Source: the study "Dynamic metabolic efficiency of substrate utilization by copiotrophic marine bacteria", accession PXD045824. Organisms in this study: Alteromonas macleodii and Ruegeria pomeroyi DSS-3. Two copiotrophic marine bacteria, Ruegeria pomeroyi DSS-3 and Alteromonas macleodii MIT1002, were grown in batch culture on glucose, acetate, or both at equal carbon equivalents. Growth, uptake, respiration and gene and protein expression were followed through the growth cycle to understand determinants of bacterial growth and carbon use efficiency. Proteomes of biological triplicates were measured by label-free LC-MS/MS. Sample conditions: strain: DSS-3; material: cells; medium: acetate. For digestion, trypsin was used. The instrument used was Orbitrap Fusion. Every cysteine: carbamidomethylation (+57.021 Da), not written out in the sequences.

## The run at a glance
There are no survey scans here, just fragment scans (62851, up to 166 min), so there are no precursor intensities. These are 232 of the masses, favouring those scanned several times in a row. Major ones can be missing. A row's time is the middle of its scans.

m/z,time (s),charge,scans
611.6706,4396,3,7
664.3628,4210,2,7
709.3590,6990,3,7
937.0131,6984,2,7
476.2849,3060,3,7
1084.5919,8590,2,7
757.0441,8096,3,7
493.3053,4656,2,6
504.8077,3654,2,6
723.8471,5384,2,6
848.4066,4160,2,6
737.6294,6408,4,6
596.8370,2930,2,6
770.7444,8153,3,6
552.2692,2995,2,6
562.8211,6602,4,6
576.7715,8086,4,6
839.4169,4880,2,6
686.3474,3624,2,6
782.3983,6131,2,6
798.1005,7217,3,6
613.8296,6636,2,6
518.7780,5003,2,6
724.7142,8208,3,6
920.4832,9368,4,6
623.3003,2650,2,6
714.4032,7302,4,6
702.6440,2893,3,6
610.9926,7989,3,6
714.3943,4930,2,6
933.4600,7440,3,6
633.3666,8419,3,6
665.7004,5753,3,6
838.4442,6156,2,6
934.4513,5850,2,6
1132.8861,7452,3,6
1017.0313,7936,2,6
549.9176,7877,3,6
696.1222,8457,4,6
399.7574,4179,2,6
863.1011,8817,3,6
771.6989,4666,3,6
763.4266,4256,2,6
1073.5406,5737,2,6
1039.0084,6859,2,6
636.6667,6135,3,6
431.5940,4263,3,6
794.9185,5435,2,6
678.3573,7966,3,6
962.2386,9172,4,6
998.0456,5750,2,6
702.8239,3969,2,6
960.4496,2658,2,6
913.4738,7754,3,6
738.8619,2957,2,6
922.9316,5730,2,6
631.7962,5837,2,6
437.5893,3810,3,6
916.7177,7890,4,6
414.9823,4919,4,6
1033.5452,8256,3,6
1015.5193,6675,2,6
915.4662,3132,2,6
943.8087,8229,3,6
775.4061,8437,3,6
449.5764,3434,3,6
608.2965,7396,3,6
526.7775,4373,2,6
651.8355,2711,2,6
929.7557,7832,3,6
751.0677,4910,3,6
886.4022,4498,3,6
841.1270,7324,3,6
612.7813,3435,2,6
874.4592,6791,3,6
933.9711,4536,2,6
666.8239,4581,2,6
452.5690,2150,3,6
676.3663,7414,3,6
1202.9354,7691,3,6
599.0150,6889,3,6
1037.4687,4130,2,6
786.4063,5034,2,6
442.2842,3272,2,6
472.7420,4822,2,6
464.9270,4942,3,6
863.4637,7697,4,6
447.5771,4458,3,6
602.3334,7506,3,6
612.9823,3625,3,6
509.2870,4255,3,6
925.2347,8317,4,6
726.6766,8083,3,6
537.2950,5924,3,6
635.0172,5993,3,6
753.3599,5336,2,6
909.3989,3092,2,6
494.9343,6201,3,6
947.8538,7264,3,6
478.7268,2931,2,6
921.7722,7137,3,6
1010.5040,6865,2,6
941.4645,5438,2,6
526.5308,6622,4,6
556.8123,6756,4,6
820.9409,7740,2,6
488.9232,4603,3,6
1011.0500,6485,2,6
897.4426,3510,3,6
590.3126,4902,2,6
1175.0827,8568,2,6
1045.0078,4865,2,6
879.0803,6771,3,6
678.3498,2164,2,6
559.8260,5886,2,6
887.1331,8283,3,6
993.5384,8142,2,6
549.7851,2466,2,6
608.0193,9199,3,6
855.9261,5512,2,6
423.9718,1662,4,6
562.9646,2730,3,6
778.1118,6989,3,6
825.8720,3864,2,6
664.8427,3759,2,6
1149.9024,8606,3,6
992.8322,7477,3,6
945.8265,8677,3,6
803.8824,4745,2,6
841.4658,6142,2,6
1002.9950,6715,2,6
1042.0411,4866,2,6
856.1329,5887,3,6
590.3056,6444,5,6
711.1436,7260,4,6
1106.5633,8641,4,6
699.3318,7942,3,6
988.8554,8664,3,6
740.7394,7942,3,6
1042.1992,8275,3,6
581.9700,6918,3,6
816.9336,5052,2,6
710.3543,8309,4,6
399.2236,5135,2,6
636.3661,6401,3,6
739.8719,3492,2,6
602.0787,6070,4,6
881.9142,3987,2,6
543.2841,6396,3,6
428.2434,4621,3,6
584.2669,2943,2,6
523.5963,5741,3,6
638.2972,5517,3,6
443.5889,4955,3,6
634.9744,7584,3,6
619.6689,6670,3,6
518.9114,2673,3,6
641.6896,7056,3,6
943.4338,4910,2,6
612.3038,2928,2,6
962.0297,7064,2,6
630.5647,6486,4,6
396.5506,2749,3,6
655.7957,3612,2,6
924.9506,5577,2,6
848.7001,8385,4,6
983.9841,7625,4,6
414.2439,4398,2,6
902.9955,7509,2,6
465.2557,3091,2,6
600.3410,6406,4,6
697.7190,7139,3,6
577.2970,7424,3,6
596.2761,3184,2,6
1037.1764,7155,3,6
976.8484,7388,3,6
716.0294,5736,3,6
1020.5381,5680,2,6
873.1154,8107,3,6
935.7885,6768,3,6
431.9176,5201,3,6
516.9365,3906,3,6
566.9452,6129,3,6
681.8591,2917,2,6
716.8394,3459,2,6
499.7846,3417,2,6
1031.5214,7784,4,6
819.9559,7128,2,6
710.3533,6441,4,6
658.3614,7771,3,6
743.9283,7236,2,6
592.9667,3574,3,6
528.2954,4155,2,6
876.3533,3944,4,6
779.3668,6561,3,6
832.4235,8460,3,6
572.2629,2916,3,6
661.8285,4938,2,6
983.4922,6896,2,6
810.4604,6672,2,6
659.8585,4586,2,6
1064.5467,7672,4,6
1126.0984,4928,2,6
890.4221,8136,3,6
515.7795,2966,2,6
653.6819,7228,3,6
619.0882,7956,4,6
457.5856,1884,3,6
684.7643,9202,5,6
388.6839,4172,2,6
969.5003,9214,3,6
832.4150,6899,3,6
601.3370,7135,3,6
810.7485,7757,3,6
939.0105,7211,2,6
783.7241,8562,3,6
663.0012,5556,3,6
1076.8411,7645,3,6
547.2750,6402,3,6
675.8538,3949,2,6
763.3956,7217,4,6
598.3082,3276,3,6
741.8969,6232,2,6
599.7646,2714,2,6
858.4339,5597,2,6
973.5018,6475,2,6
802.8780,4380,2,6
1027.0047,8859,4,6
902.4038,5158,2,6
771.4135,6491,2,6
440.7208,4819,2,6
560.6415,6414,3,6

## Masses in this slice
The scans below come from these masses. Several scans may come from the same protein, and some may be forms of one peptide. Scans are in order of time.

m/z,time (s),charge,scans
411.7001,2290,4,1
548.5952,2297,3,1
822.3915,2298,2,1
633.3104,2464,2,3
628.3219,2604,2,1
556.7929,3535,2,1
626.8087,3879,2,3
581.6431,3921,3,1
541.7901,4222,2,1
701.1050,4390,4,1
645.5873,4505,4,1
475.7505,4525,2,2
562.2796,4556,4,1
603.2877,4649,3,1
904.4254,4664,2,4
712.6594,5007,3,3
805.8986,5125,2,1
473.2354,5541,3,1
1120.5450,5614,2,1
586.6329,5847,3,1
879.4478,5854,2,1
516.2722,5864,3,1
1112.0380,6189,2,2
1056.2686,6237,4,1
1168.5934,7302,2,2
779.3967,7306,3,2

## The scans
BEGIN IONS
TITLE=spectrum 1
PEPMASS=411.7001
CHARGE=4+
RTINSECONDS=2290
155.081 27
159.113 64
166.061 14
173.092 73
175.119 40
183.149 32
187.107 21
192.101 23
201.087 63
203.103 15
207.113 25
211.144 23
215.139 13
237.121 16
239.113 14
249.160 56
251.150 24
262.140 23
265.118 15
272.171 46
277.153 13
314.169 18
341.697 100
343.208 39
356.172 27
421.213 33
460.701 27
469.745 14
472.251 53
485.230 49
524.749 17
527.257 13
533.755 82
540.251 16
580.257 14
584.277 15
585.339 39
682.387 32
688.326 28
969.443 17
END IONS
Putative peptide: AELYTPGGGRDHQDK [99%]
Protein: Hydrolase, carbon-nitrogen family (SPOA0076, Q5LLF1)
Assigned peaks: y2 (262.140); y4 (527.257); y9 (969.443); y9(2+) (485.230); y10(2+) (533.755); y10(3+) (356.172); y11(2+) (584.277); b2 (201.087); b3 (314.169); y10-H2O(2+) (524.749); a2 (173.092); internal PGGGRD (540.251)

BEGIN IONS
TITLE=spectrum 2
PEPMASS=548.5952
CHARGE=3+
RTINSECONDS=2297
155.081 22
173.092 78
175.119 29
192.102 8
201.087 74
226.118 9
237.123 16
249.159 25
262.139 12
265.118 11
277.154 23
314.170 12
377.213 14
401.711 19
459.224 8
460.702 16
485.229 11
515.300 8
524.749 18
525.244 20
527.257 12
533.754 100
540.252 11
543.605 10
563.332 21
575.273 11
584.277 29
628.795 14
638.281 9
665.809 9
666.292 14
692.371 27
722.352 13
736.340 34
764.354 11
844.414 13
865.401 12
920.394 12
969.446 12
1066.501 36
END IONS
Same neutral mass as scan 1, in a different charge state and at about the same time. Recurring here: scan 1's b2, b3, y2, y4, y9, y9(2+), y10(2+) and y11(2+).
Putative peptide: AELYTPGGGRDHQDK [99%]
Protein: Hydrolase, carbon-nitrogen family (SPOA0076, Q5LLF1)
Assigned peaks: y2 (262.139); y4 (527.257); y9 (969.446); y9(2+) (485.229); y10 (1066.501); y10(2+) (533.754); y11(2+) (584.277); y12(2+) (665.809); y13(2+) (722.352); b2 (201.087); b3 (314.170); y10-H2O(2+) (524.749); y10-NH3(2+) (525.244); y11-H2O(2+) (575.273); b4-H2O (459.224); a2 (173.092); internal PG (155.081); internal YT-CO (237.123); internal LY-CO (249.159); internal YT (265.118); internal LY (277.154); internal PGGGRD (540.252)

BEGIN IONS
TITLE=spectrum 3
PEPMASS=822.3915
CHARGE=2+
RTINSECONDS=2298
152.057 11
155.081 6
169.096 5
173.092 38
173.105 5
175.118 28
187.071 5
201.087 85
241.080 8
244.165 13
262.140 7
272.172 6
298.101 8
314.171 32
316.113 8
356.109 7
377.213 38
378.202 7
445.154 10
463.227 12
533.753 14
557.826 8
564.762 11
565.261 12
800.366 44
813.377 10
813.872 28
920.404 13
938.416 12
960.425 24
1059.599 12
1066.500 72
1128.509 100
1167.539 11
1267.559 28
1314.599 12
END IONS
Same neutral mass as scan 1, at another charge and at about the same time. The peaks in common include scan 1's b2, b3, y2 and y10(2+).
Putative peptide: AELYTPGGGRDHQDK [90%]
Protein: Hydrolase, carbon-nitrogen family (SPOA0076, Q5LLF1)
Assigned peaks: y2 (262.140); y10 (1066.500); y10(2+) (533.753); y11 (1167.539); b2 (201.087); b3 (314.171); a2 (173.092); p-H2O(2+) (813.377); p-NH3(2+) (813.872); internal LYT (378.202)

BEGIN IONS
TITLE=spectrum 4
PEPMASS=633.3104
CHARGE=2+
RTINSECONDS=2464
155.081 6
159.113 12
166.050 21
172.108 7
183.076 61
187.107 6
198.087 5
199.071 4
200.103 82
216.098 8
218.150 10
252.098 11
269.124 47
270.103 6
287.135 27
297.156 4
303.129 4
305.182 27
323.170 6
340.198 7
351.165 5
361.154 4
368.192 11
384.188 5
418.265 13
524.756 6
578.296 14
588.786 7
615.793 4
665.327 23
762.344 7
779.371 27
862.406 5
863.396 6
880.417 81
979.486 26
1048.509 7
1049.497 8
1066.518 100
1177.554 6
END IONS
Putative peptide: AQSVTNSCLSAK [99%]
Protein: Hydrolase, carbon-nitrogen family (SPOA0076, Q5LLF1)
Assigned peaks: y2 (218.150); y3 (305.182); y4 (418.265); y5 (578.296); y6 (665.327); y7 (779.371); y8 (880.417); y9 (979.486); y10 (1066.518); b2 (200.103); b3 (287.135); y7-NH3 (762.344); y8-H2O (862.406); y8-NH3 (863.396); y10-H2O (1048.509); y10-NH3 (1049.497); y10-H2O(2+) (524.756); y11-NH3 (1177.554); y11-H2O(2+) (588.786); b2-NH3 (183.076); b3-H2O (269.124); b4-H2O (368.192); a2 (172.108); internal SV-CO (159.113); internal SV (187.107); internal QS-H2O (198.087); internal QS (216.098); internal TNS (303.129); internal SCL (361.154)

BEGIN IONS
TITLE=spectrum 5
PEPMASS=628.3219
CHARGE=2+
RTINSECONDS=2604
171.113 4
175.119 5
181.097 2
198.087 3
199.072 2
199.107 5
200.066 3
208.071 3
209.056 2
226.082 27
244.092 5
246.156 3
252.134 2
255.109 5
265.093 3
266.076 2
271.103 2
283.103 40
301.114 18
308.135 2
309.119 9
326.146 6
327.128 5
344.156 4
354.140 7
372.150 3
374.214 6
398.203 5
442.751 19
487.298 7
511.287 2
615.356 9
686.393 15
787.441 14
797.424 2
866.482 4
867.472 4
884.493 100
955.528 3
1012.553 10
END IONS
Putative peptide: ENGAPTAQIQAR [99%]
Protein: Thioesterase family protein (SPO0786, Q5LVB6)
Assigned peaks: y1 (175.119); y2 (246.156); y3 (374.214); y4 (487.298); y5 (615.356); y6 (686.393); y7 (787.441); y8 (884.493); y8(2+) (442.751); y9 (955.528); y10 (1012.553); b2 (244.092); b3 (301.114); b4 (372.150); y8-H2O (866.482); y8-NH3 (867.472); b2-H2O (226.082); b3-H2O (283.103); b4-H2O (354.140); a4 (344.156); internal PT-CO (171.113); internal PT-H2O (181.097); internal PT (199.107); internal PTAQ (398.203); internal PTAQI (511.287)

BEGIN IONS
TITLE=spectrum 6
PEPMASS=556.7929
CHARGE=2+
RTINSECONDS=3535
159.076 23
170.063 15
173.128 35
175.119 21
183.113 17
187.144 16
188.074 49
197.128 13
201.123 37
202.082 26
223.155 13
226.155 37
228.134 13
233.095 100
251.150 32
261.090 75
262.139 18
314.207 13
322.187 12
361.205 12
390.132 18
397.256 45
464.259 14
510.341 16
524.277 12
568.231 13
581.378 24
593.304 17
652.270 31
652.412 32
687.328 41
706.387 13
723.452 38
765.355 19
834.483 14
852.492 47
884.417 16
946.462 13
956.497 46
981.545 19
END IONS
Putative peptide: MEEAAALHLK [99%]
Protein: Hydrolase, carbon-nitrogen family (SPOA0076, Q5LLF1)
Assigned peaks: y3 (397.256); y4 (510.341); y5 (581.378); y6 (652.412); y7 (723.452); y8 (852.492); y9 (981.545); b2 (261.090); b3 (390.132); y8-H2O (834.483); a2 (233.095); internal LH-CO (223.155); internal LH (251.150); internal ALH (322.187)

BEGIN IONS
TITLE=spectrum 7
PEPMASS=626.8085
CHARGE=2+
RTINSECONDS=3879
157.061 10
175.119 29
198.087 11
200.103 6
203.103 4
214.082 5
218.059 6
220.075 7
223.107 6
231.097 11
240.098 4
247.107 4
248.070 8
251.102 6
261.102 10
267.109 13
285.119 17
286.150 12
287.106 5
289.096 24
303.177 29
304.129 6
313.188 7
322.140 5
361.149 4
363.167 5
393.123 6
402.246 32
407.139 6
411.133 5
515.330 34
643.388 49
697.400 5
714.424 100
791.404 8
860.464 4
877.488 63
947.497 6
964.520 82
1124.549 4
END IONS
Putative peptide: AGCSYAQLVQR [99%]
Protein: 4-hydroxy-3-methylbut-2-enyl diphosphate reductase (ispH, Q5LNJ7)
Assigned peaks: y1 (175.119); y2 (303.177); y3 (402.246); y4 (515.330); y5 (643.388); y6 (714.424); y7 (877.488); y8 (964.520); y9 (1124.549); b3 (289.096); y2-NH3 (286.150); y6-NH3 (697.400); y7-NH3 (860.464); y8-NH3 (947.497); a3 (261.102); internal AQ (200.103); internal GC (218.059); internal CS-CO (220.075); internal SY-CO (223.107); internal CS (248.070); internal SY (251.102); internal SYA-H2O (304.129); internal AQL (313.188); internal SYA (322.140); internal YAQ (363.167); internal CSY-H2O (393.123); internal CSY (411.133)

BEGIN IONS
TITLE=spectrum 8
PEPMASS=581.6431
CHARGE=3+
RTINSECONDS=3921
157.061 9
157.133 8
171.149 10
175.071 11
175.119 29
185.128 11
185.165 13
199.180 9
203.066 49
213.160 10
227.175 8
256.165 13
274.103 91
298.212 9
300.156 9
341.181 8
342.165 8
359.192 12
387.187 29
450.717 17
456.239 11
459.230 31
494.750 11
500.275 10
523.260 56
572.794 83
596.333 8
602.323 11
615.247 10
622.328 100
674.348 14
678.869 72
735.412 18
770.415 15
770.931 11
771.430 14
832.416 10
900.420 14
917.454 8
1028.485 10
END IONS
Putative peptide: SDALLVVGAPNSSNSRR [99%]
Protein: 4-hydroxy-3-methylbut-2-enyl diphosphate reductase (ispH, Q5LNJ7)
Assigned peaks: y1 (175.119); y8 (917.454); y8(2+) (459.230); y9(2+) (494.750); y10(2+) (523.260); y11(2+) (572.794); y12(2+) (622.328); y13(2+) (678.869); y14(2+) (735.412); y15(2+) (770.931); b2 (203.066); b3 (274.103); b4 (387.187); b5 (500.275); y8-NH3 (900.420); y8-NH3(2+) (450.717); y10-NH3 (1028.485); a2 (175.071); a4 (359.192); internal AL-CO (157.133); internal AL (185.128); internal LV-CO (185.165); internal LL-CO (199.180); internal LV (213.160); internal LL (227.175); internal VVG (256.165); internal ALL (298.212); internal DAL (300.156); y15(2+) isotope (771.430)

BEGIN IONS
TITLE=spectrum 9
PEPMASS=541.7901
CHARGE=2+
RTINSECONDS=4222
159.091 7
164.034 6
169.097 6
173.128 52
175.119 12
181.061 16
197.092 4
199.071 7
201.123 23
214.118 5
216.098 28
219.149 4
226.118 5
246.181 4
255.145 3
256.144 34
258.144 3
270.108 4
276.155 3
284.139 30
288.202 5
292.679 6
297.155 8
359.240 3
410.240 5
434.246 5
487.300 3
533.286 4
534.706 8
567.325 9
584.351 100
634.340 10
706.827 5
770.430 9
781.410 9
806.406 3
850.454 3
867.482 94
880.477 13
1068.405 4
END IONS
Putative peptide: SQPWPQAIR [99%]
Protein: Thioesterase family protein (SPO0786, Q5LVB6)
Assigned peaks: y1 (175.119); y2 (288.202); y3 (359.240); y4 (487.300); y5 (584.351); y5(2+) (292.679); y6 (770.430); y7 (867.482); y7(2+) (434.246); b2 (216.098); y5-NH3 (567.325); y7-NH3 (850.454); b2-NH3 (199.071); internal QP (226.118); internal PW-CO (256.144); internal PW (284.139); internal PQA (297.155); internal PQAI (410.240); immonium W (159.091)

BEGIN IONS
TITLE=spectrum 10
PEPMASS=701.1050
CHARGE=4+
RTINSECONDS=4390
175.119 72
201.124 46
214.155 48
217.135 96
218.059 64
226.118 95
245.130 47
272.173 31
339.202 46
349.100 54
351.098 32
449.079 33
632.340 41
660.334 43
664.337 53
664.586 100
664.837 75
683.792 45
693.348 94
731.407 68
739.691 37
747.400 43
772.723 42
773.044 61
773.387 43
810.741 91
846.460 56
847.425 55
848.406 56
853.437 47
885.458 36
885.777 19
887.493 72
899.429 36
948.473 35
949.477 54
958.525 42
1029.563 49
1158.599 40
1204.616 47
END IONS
Putative peptide: FPQIVGPHKEDICYATTNRQEAVK [90%]
Protein: 4-hydroxy-3-methylbut-2-enyl diphosphate reductase (ispH, Q5LNJ7)
Assigned peaks: y15(2+) (899.429); y20(3+) (772.723); y23(3+) (885.458); b2 (245.130); b23(3+) (885.777); a2 (217.135)

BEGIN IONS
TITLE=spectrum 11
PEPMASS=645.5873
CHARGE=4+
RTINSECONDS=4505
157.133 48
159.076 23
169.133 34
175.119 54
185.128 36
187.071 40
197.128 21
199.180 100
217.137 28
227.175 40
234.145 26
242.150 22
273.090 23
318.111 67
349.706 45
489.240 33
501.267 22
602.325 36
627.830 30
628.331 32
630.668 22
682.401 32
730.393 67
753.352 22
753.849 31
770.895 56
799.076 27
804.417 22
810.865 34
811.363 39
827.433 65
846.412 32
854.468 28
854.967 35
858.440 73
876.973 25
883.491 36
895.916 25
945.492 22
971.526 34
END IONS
Putative peptide: LAGEYGVHVLGASAPVSTGDGRPVNR [90%]
Protein: Hydrolase, carbon-nitrogen family (SPOA0076, Q5LLF1)
Assigned peaks: y1 (175.119); y6(2+) (349.706); y16(2+) (770.895); y17(2+) (827.433); y18(2+) (876.973); y19(2+) (945.492); y19(3+) (630.668); y24(3+) (799.076); b2 (185.128); b3 (242.150); b13(2+) (627.830); a2 (157.133); b13(2+) isotope (628.331)

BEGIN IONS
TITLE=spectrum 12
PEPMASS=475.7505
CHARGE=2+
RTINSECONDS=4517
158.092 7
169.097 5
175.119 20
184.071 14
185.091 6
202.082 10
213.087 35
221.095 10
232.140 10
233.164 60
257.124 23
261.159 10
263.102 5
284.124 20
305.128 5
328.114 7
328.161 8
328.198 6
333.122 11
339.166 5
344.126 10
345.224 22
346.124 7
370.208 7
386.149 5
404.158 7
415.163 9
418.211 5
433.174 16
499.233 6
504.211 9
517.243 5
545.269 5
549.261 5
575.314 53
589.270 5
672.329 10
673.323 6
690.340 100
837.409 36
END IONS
Putative peptide: LFDTELGR [99%]
Protein: Hydrolase, carbon-nitrogen family (SPOA0076, Q5LLF1)
Assigned peaks: y1 (175.119); y2 (232.140); y3 (345.224); y5 (575.314); y6 (690.340); y7 (837.409); b2 (261.159); y1-NH3 (158.092); y3-NH3 (328.198); y6-H2O (672.329); a2 (233.164); internal FD (263.102); internal DTE-H2O (328.114); internal DTE (346.124)

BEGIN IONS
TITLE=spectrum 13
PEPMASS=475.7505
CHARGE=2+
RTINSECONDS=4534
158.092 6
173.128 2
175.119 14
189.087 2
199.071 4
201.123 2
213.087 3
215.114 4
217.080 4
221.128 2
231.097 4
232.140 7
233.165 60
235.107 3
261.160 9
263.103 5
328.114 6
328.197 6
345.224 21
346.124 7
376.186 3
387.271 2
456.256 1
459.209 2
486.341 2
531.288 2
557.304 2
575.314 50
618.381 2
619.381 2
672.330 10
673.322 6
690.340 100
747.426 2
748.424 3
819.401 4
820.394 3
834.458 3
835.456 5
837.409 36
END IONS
Same precursor as scan 12 and at about the same time. The peaks in common include that scan's b2, y1, y2, y3, y5, y6 and y7.
Putative peptide: LFDTELGR [99%]
Protein: Hydrolase, carbon-nitrogen family (SPOA0076, Q5LLF1)
Assigned peaks: y1 (175.119); y2 (232.140); y3 (345.224); y5 (575.314); y6 (690.340); y7 (837.409); b2 (261.160); b3 (376.186); y1-NH3 (158.092); y2-NH3 (215.114); y3-NH3 (328.197); y4-H2O (456.256); y5-H2O (557.304); y6-H2O (672.330); y7-H2O (819.401); a2 (233.165); internal DT-CO (189.087); internal DT-H2O (199.071); internal TE-H2O (213.087); internal DT (217.080); internal TE (231.097); internal FD-CO (235.107); internal FD (263.103); internal DTE-H2O (328.114); internal DTE (346.124); internal DTEL (459.209)

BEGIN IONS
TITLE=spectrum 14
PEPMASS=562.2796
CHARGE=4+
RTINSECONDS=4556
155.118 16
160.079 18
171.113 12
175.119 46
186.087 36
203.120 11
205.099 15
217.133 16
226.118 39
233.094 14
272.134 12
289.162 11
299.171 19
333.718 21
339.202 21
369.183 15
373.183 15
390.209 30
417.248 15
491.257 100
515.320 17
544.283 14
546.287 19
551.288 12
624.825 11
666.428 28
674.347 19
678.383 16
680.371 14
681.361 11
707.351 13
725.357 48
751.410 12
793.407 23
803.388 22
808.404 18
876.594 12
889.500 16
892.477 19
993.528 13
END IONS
Putative peptide: FPQIVGPHKEDICYATTNR [90%]
Protein: 4-hydroxy-3-methylbut-2-enyl diphosphate reductase (ispH, Q5LNJ7)
Assigned peaks: y1 (175.119); y2 (289.162); y3 (390.209); y4 (491.257); y6 (725.357); b3 (373.183); b11(2+) (624.825); b12(2+) (681.361); y2-NH3 (272.134); y5-H2O (544.283); y6-H2O (707.351); a2 (217.133); internal PQI (339.202)

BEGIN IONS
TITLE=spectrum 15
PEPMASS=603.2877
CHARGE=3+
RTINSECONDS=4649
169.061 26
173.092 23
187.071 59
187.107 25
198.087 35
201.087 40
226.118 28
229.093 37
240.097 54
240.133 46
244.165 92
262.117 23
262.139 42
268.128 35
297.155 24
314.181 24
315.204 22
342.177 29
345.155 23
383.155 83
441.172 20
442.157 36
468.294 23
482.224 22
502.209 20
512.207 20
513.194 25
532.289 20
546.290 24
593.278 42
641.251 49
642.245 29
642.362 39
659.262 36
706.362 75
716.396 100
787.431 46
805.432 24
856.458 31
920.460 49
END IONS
Putative peptide: QQSDAEFNTALGGNIDK [90%]
Protein: fructose-bisphosphate aldolase (fda, Q5LS70)
Assigned peaks: y2 (262.139); y5 (546.290); y7 (716.396); y8 (787.431); b6 (659.262); b2-NH3 (240.097); b4-H2O (441.172); b4-NH3 (442.157); b5-H2O (512.207); b5-NH3 (513.194); b6-H2O (641.251); b6-NH3 (642.245); internal GGN (229.093); internal LGGN (342.177)

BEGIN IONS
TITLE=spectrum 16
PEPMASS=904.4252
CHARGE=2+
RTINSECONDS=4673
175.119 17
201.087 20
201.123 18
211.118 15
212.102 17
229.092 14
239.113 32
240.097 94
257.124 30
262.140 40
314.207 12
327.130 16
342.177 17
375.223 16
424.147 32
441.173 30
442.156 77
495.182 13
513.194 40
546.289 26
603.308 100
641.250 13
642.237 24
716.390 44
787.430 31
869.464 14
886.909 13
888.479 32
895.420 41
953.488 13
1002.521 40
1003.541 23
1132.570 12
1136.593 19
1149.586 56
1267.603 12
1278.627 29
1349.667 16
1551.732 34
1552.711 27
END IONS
Same neutral mass as scan 15, in a different charge state and at about the same time. Recurring here: that scan's y2, y5, y7 and y8.
Putative peptide: QQSDAEFNTALGGNIDK [99%]
Protein: fructose-bisphosphate aldolase (fda, Q5LS70)
Assigned peaks: y2 (262.140); y3 (375.223); y5 (546.289); y6 (603.308); y7 (716.390); y8 (787.430); y9 (888.479); y10 (1002.521); y11 (1149.586); y12 (1278.627); y13 (1349.667); y15 (1551.732); b2 (257.124); y11-NH3 (1132.570); b2-H2O (239.113); b2-NH3 (240.097); b3-NH3 (327.130); b4-H2O (441.173); b4-NH3 (442.156); b5-NH3 (513.194); b6-H2O (641.250); b6-NH3 (642.237); p-H2O(2+) (895.420); internal AE (201.087); internal GGN (229.092); internal LGGN (342.177)

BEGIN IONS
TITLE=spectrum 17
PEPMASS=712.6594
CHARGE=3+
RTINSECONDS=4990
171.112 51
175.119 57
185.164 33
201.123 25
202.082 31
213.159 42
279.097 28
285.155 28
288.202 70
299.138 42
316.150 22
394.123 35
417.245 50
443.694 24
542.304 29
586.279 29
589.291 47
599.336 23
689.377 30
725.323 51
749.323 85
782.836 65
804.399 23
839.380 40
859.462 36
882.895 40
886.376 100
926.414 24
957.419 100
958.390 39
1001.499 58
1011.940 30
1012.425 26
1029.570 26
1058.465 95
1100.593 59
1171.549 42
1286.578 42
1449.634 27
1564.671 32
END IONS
Putative peptide: IGNSSLDYDLTAHCGDELR [99%]
Protein: Thioesterase family protein (SPO0786, Q5LVB6)
Assigned peaks: y1 (175.119); y2 (288.202); y3 (417.245); y5 (589.291); y6 (749.323); y7 (886.376); y7(2+) (443.694); y8 (957.419); y9 (1058.465); y10 (1171.549); y10(2+) (586.279); y11 (1286.578); y12 (1449.634); y12(2+) (725.323); y13 (1564.671); y13(2+) (782.836); y14(2+) (839.380); y15(2+) (882.895); y16(2+) (926.414); y18(2+) (1011.940); b2 (171.112); b3 (285.155); internal SL (201.123); internal NS (202.082); internal DY (279.097); internal SLD (316.150); internal DYD (394.123)

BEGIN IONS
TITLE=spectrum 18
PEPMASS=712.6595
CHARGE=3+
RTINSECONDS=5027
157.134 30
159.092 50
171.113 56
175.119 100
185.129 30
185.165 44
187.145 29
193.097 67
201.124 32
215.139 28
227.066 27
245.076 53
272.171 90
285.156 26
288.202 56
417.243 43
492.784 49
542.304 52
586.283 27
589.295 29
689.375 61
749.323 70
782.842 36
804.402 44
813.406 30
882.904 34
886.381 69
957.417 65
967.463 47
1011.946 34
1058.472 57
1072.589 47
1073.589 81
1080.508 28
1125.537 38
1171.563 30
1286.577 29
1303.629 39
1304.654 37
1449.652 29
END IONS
Same precursor as scan 17. The peaks in common include scan 17's y9, y10, y10(2+), y11, y12, y13(2+), y15(2+) and y18(2+).
Putative peptide: IGNSSLDYDLTAHCGDELR [99%]
Protein: Thioesterase family protein (SPO0786, Q5LVB6)
Assigned peaks: y1 (175.119); y2 (288.202); y3 (417.243); y5 (589.295); y6 (749.323); y7 (886.381); y8 (957.417); y9 (1058.472); y10 (1171.563); y10(2+) (586.283); y11 (1286.577); y12 (1449.652); y13(2+) (782.842); y15(2+) (882.904); y18(2+) (1011.946); b2 (171.113); b3 (285.156); internal LT-CO (187.145); internal SL (201.124); internal LT (215.139); internal DE-H2O (227.066); internal DE (245.076)

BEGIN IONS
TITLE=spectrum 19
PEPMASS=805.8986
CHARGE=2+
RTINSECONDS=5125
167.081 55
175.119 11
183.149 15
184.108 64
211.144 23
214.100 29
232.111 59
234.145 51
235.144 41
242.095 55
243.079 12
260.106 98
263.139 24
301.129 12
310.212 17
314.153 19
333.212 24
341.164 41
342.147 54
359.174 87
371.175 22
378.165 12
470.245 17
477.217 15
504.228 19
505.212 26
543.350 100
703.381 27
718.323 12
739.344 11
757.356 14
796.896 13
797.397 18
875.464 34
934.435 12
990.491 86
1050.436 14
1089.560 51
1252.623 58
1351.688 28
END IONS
Putative peptide: QMVYVDATCPLVSK [99%]
Protein: 4-hydroxy-3-methylbut-2-enyl diphosphate reductase (ispH, Q5LNJ7)
Assigned peaks: y2 (234.145); y3 (333.212); y5 (543.350); y6 (703.381); y8 (875.464); y9 (990.491); y10 (1089.560); y11 (1252.623); y12 (1351.688); b2 (260.106); b3 (359.174); b2-H2O (242.095); b2-NH3 (243.079); b3-H2O (341.164); b3-NH3 (342.147); b4-H2O (504.228); b4-NH3 (505.212); b6-H2O (718.323); b9-H2O (1050.436); a2 (232.111); p-H2O(2+) (796.896); internal PL-CO (183.149); internal PL (211.144); internal VY-CO (235.144); internal VY (263.139); internal PLV (310.212); internal CPL (371.175); internal YVD (378.165); internal CPLV (470.245); p-H2O(2+) isotope (797.397)

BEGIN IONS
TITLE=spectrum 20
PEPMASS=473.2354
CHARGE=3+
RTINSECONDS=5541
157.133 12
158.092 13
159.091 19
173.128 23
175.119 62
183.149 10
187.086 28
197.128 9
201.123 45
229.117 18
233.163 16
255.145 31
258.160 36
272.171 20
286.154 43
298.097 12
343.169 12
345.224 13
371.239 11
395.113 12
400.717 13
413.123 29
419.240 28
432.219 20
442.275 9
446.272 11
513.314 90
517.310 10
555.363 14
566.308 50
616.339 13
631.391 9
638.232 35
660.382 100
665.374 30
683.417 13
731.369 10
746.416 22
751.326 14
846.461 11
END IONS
Putative peptide: HCDPAGIVFFPR isolated at M+2 [99%]
Protein: Thioesterase family protein (SPO0786, Q5LVB6)
Assigned peaks: y1 (175.119); y2 (272.171); y3 (419.240); y4 (566.308); y5 (665.374); b2 (298.097); b3 (413.123); b6 (638.232); y1-NH3 (158.092); y2-NH3 (255.145); b3-H2O (395.113)

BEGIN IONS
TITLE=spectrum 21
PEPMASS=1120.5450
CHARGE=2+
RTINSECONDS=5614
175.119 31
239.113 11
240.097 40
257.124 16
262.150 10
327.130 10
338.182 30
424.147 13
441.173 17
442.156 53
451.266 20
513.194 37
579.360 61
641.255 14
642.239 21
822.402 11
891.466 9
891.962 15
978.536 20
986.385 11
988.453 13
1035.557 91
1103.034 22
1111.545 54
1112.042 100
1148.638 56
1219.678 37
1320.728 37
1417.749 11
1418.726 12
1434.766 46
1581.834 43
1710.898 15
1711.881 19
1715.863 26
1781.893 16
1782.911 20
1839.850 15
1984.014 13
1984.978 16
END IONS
Relative to scan 15, the neutral mass is about 432.23 Da heavier. Shifted by that mass: that scan's y5 to 978.536 (y8 here), y7 to 1148.638 (y10 here), y8 to 1219.678 (y11 here).
Putative peptide: QQSDAEFNTALGGNIDKIYR [99%]
Protein: fructose-bisphosphate aldolase (fda, Q5LS70)
Assigned peaks: y1 (175.119); y2 (338.182); y3 (451.266); y4 (579.360); y8 (978.536); y9 (1035.557); y10 (1148.638); y11 (1219.678); y12 (1320.728); y13 (1434.766); y14 (1581.834); y16(2+) (891.466); b2 (257.124); y13-NH3 (1417.749); b2-H2O (239.113); b2-NH3 (240.097); b3-NH3 (327.130); b4-H2O (441.173); b4-NH3 (442.156); b5-NH3 (513.194); b6-H2O (641.255); b6-NH3 (642.239); p-H2O(2+) (1111.545); p-NH3(2+) (1112.042); y16(2+) isotope (891.962)

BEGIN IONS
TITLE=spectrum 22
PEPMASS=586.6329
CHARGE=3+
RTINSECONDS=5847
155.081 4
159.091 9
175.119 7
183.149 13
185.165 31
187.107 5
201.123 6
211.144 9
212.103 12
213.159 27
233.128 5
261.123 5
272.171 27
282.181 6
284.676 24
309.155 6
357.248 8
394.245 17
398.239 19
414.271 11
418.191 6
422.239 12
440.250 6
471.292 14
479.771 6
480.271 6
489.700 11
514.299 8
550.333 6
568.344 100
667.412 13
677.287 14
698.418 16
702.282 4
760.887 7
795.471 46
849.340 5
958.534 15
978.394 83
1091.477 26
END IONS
Putative peptide: FEREDWDIVPGGPLK [99%]
Protein: Hydrolase, carbon-nitrogen family (SPOA0076, Q5LLF1)
Assigned peaks: y3 (357.248); y4 (414.271); y5 (471.292); y6 (568.344); y6(2+) (284.676); y7 (667.412); b5 (677.287); b7 (978.394); b7(2+) (489.700); b8 (1091.477); internal PG (155.081); internal PL-CO (183.149); internal PL (211.144); internal PGG (212.103); internal PGGP (309.155); internal PGGPL (422.239); immonium W (159.091)
Probable second peptide in the scan: LVYPLALEPR, 2+, precursor 585.85. Ions: y1 (175.119); b2 (213.159); y2 (272.171); y4 (514.299); y6 (698.418); y7 (795.471); y8 (958.534)

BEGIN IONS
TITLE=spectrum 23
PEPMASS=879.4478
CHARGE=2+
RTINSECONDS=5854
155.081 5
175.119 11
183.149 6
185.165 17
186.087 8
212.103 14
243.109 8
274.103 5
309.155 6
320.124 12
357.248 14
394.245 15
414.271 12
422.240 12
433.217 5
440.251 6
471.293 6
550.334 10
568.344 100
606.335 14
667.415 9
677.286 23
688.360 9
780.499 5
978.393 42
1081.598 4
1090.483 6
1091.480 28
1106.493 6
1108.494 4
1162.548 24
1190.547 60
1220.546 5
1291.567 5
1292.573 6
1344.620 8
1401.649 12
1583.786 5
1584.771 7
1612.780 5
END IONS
The same neutral mass as scan 22, in a different charge state and at about the same time. Recurring here: scan 22's b5, b7, b8, y3, y4, y5, y6 and y7.
Putative peptide: FEREDWDIVPGGPLK [99%]
Protein: Hydrolase, carbon-nitrogen family (SPOA0076, Q5LLF1)
Assigned peaks: y3 (357.248); y4 (414.271); y5 (471.293); y6 (568.344); y7 (667.415); y8 (780.499); y10 (1081.598); b3 (433.217); b5 (677.286); b7 (978.393); b8 (1091.480); b9 (1190.547); b11 (1344.620); b12 (1401.649); a9 (1162.548); internal PG (155.081); internal PGG (212.103); internal PGGP (309.155); internal PGGPL (422.240)

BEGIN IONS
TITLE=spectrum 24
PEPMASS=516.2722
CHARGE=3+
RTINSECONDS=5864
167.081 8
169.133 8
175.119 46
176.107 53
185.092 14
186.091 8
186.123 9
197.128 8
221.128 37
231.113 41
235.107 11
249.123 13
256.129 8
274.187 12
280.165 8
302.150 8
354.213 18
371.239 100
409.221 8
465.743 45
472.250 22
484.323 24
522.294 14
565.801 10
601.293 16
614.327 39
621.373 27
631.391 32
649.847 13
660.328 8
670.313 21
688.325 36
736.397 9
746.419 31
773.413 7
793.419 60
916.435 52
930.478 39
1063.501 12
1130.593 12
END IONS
Putative peptide: FTAPSLHGDVLSFR [99%]
Protein: Thioesterase family protein (SPO0786, Q5LVB6)
Assigned peaks: y1 (175.119); y3 (409.221); y5 (621.373); y6 (736.397); y7 (793.419); y8 (930.478); y8(2+) (465.743); y10 (1130.593); y10(2+) (565.801); y11(2+) (614.327); y12(2+) (649.847); b2 (249.123); b2-H2O (231.113); b3-H2O (302.150); a2 (221.128); internal PS-H2O (167.081); internal PS (185.092); internal SF (235.107); internal APS (256.129)
Probable second peptide in the scan: SRIDESLDFIPVR, 3+, precursor 516.28. Ions: y2 (274.187); y3 (371.239); b4 (472.250); y4 (484.323); b5 (601.293); y5 (631.391); b6 (688.325); y6 (746.419); b8 (916.435); b9 (1063.501)

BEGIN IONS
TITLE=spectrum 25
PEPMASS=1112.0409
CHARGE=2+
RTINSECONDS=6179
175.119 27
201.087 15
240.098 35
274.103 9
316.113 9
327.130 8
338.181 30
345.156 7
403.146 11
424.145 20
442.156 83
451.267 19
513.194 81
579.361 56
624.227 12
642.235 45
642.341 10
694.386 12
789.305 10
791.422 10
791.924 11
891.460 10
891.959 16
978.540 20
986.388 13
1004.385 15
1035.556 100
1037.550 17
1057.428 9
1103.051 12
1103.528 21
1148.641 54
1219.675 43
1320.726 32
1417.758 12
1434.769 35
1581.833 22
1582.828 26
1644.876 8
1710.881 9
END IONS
Compared with scan 21, this peptide measures about 17.01 Da lighter. Shared peaks include that scan's y8, y9, y10, y11, y12, y13, y14 and y16(2+).
Putative peptide: [Gln->pyro-Glu]-QQSDAEFNTALGGNIDKIYR [99%]
Protein: fructose-bisphosphate aldolase (fda, Q5LS70)
Assigned peaks: y1 (175.119); y2 (338.181); y3 (451.267); y4 (579.361); y5 (694.386); y8 (978.540); y9 (1035.556); y10 (1148.641); y11 (1219.675); y12 (1320.726); y13 (1434.769); y14 (1581.833); y14(2+) (791.422); y15 (1710.881); y16(2+) (891.460); b2 (240.098); b3 (327.130); b4 (442.156); b5 (513.194); b6 (642.235); b7 (789.305); b4-H2O (424.145); b6-H2O (624.227); b9-H2O (986.388); b10-H2O (1057.428); p-NH3(2+) (1103.528); internal AE (201.087); internal SDA (274.103); internal DAE (316.113); internal SDAE (403.146); y14(2+) isotope (791.924); y16(2+) isotope (891.959); y14 isotope (1582.828)

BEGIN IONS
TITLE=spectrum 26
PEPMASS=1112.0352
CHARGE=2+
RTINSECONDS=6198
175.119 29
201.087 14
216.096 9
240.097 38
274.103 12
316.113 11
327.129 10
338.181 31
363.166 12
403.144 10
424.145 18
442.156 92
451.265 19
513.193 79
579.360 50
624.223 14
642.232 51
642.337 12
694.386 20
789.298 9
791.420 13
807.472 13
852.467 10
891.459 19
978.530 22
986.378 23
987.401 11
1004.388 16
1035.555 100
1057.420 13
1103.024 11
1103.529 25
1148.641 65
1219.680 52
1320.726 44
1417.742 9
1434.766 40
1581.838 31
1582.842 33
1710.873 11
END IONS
The same precursor as scan 25 and at about the same time. Recurring here: that scan's y10, y11, y12, y13, y14, y14(2+), y15 and y16(2+).
Putative peptide: [Gln->pyro-Glu]-QQSDAEFNTALGGNIDKIYR [99%]
Protein: fructose-bisphosphate aldolase (fda, Q5LS70)
Assigned peaks: y1 (175.119); y2 (338.181); y3 (451.265); y4 (579.360); y5 (694.386); y6 (807.472); y8 (978.530); y9 (1035.555); y10 (1148.641); y11 (1219.680); y12 (1320.726); y13 (1434.766); y14 (1581.838); y14(2+) (791.420); y15 (1710.873); y16(2+) (891.459); b2 (240.097); b3 (327.129); b4 (442.156); b5 (513.193); b6 (642.232); b7 (789.298); b9 (1004.388); y13-NH3 (1417.742); b4-H2O (424.145); b6-H2O (624.223); b9-H2O (986.378); b10-H2O (1057.420); p-H2O(2+) (1103.024); p-NH3(2+) (1103.529); internal AE (201.087); internal QS (216.096); internal SDA (274.103); internal DAE (316.113); internal FNT (363.166); internal SDAE (403.144); y14 isotope (1582.842)

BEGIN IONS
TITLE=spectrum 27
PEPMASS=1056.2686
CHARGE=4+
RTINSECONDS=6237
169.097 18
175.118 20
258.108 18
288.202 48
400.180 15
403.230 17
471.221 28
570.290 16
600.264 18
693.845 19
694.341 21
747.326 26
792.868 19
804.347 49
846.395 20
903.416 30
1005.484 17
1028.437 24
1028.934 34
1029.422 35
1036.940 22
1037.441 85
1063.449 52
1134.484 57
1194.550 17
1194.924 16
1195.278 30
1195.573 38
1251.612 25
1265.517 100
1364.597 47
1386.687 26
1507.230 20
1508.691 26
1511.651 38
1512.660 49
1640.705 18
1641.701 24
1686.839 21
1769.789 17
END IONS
Putative peptide: no reliable match

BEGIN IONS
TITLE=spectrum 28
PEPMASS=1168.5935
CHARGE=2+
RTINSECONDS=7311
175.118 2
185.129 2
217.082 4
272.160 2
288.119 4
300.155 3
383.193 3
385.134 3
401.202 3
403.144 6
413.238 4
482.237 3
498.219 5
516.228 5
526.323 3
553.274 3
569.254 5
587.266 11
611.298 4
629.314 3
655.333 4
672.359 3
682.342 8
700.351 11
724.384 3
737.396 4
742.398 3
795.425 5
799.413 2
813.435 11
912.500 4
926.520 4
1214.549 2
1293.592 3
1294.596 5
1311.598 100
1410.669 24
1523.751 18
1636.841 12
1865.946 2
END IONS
Putative peptide: ALSEADILLVPSCTEALAGYSR [90%]; or ALSEDAILLVPSCTEALAGYSR [5%]
Protein: Hydrolase, carbon-nitrogen family (SPOA0076, Q5LLF1)
Assigned peaks for the leading candidate: y1 (175.118); y4 (482.237); y5 (553.274); y7 (737.396); y11 (1214.549); y12 (1311.598); y13 (1410.669); y14 (1523.751); y15 (1636.841); b2 (185.129); b3 (272.160); b4 (401.202); b6 (587.266); b7 (700.351); b8 (813.435); b9 (926.520); y12-H2O (1293.592); b4-H2O (383.193); b6-H2O (569.254); b7-H2O (682.342); b8-H2O (795.425); a7 (672.359); internal SE (217.082); internal SEA (288.119); internal ADI (300.155); internal SEAD (403.144); internal ADIL (413.238); y12-H2O isotope (1294.596)

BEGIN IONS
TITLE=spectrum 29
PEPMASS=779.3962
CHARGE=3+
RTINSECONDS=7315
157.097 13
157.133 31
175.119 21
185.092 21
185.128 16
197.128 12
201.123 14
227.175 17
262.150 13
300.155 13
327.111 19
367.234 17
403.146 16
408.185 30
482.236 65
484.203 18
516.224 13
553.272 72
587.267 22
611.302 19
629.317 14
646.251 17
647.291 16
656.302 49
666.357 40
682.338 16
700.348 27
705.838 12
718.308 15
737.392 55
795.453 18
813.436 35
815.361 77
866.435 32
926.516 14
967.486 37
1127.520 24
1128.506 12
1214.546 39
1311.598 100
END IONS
Same neutral mass as scan 28, at another charge and at about the same time. Shared peaks include that scan's b8, b9, y1, y4, y5, y7, y11 and y12.
Putative peptide: ALSEADILLVPSCTEALAGYSR [99%]
Protein: Hydrolase, carbon-nitrogen family (SPOA0076, Q5LLF1)
Assigned peaks: y1 (175.119); y2 (262.150); y4 (482.236); y5 (553.272); y6 (666.357); y7 (737.392); y8 (866.435); y9 (967.486); y10 (1127.520); y11 (1214.546); y12 (1311.598); y12(2+) (656.302); y13(2+) (705.838); b2 (185.128); b6 (587.267); b7 (700.348); b8 (813.436); b9 (926.516); y3-NH3 (408.185); y12-H2O(2+) (647.291); b7-H2O (682.338); a2 (157.133); internal PS-CO (157.097); internal PS (185.092); internal VP (197.128); internal LS (201.123); internal IL (227.175); internal ADI (300.155); internal SEAD (403.146); internal PSCTEA (646.251)

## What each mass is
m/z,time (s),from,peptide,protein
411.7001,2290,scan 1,AELYTPGGGRDHQDK,"Hydrolase, carbon-nitrogen family (Q5LLF1)"
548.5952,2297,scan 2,AELYTPGGGRDHQDK,"Hydrolase, carbon-nitrogen family (Q5LLF1)"
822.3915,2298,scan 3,AELYTPGGGRDHQDK,"Hydrolase, carbon-nitrogen family (Q5LLF1)"
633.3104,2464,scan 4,AQSVTNSCLSAK,"Hydrolase, carbon-nitrogen family (Q5LLF1)"
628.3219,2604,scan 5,ENGAPTAQIQAR,Thioesterase family protein (Q5LVB6)
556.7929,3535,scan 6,MEEAAALHLK,"Hydrolase, carbon-nitrogen family (Q5LLF1)"
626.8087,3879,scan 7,AGCSYAQLVQR,ispH
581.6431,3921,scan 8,SDALLVVGAPNSSNSRR,ispH
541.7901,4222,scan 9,SQPWPQAIR,Thioesterase family protein (Q5LVB6)
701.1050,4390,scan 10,FPQIVGPHKEDICYATTNRQEAVK,ispH
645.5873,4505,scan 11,LAGEYGVHVLGASAPVSTGDGRPVNR,"Hydrolase, carbon-nitrogen family (Q5LLF1)"
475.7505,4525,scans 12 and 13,LFDTELGR,"Hydrolase, carbon-nitrogen family (Q5LLF1)"
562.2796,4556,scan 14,FPQIVGPHKEDICYATTNR,ispH
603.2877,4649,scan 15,QQSDAEFNTALGGNIDK,fda
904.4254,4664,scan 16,QQSDAEFNTALGGNIDK,fda
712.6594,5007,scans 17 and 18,IGNSSLDYDLTAHCGDELR,Thioesterase family protein (Q5LVB6)
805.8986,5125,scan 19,QMVYVDATCPLVSK,ispH
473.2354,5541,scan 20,HCDPAGIVFFPR isolated at M+2,Thioesterase family protein (Q5LVB6)
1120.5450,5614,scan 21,QQSDAEFNTALGGNIDKIYR,fda
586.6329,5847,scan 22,FEREDWDIVPGGPLK,"Hydrolase, carbon-nitrogen family (Q5LLF1)"
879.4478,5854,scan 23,FEREDWDIVPGGPLK,"Hydrolase, carbon-nitrogen family (Q5LLF1)"
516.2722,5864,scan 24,FTAPSLHGDVLSFR,Thioesterase family protein (Q5LVB6)
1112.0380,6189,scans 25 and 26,[Gln->pyro-Glu]-QQSDAEFNTALGGNIDKIYR,fda
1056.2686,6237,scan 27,not assigned,-
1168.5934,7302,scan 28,ALSEADILLVPSCTEALAGYSR,"Hydrolase, carbon-nitrogen family (Q5LLF1)"
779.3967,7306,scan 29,ALSEADILLVPSCTEALAGYSR,"Hydrolase, carbon-nitrogen family (Q5LLF1)"

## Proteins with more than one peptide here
- Scans 1, 2, 3, 4, 6, 11, 12, 13, 22, 23, 28 and 29: 7 peptides of Hydrolase, carbon-nitrogen family (SPOA0076, Q5LLF1). These scans cover residues 71-121, 127-149, 166-187 and 283-294 of its 298 residues.
- Scans 5, 9, 17, 18, 20 and 24: 5 peptides of Thioesterase family protein (SPO0786, Q5LVB6). These scans cover residues 13-24, 51-76, 82-100 and 116-124 of its 134 residues.
- Scans 7, 8, 10, 14 and 19: 5 peptides of 4-hydroxy-3-methylbut-2-enyl diphosphate reductase (ispH, Q5LNJ7). These scans cover residues 93-106, 188-211, 217-233 and 241-251 of its 316 residues.
- Scans 15, 16, 21, 25 and 26: 2 peptides of fructose-bisphosphate aldolase (fda, Q5LS70). These scans cover residues 271-290 of its 293 residues.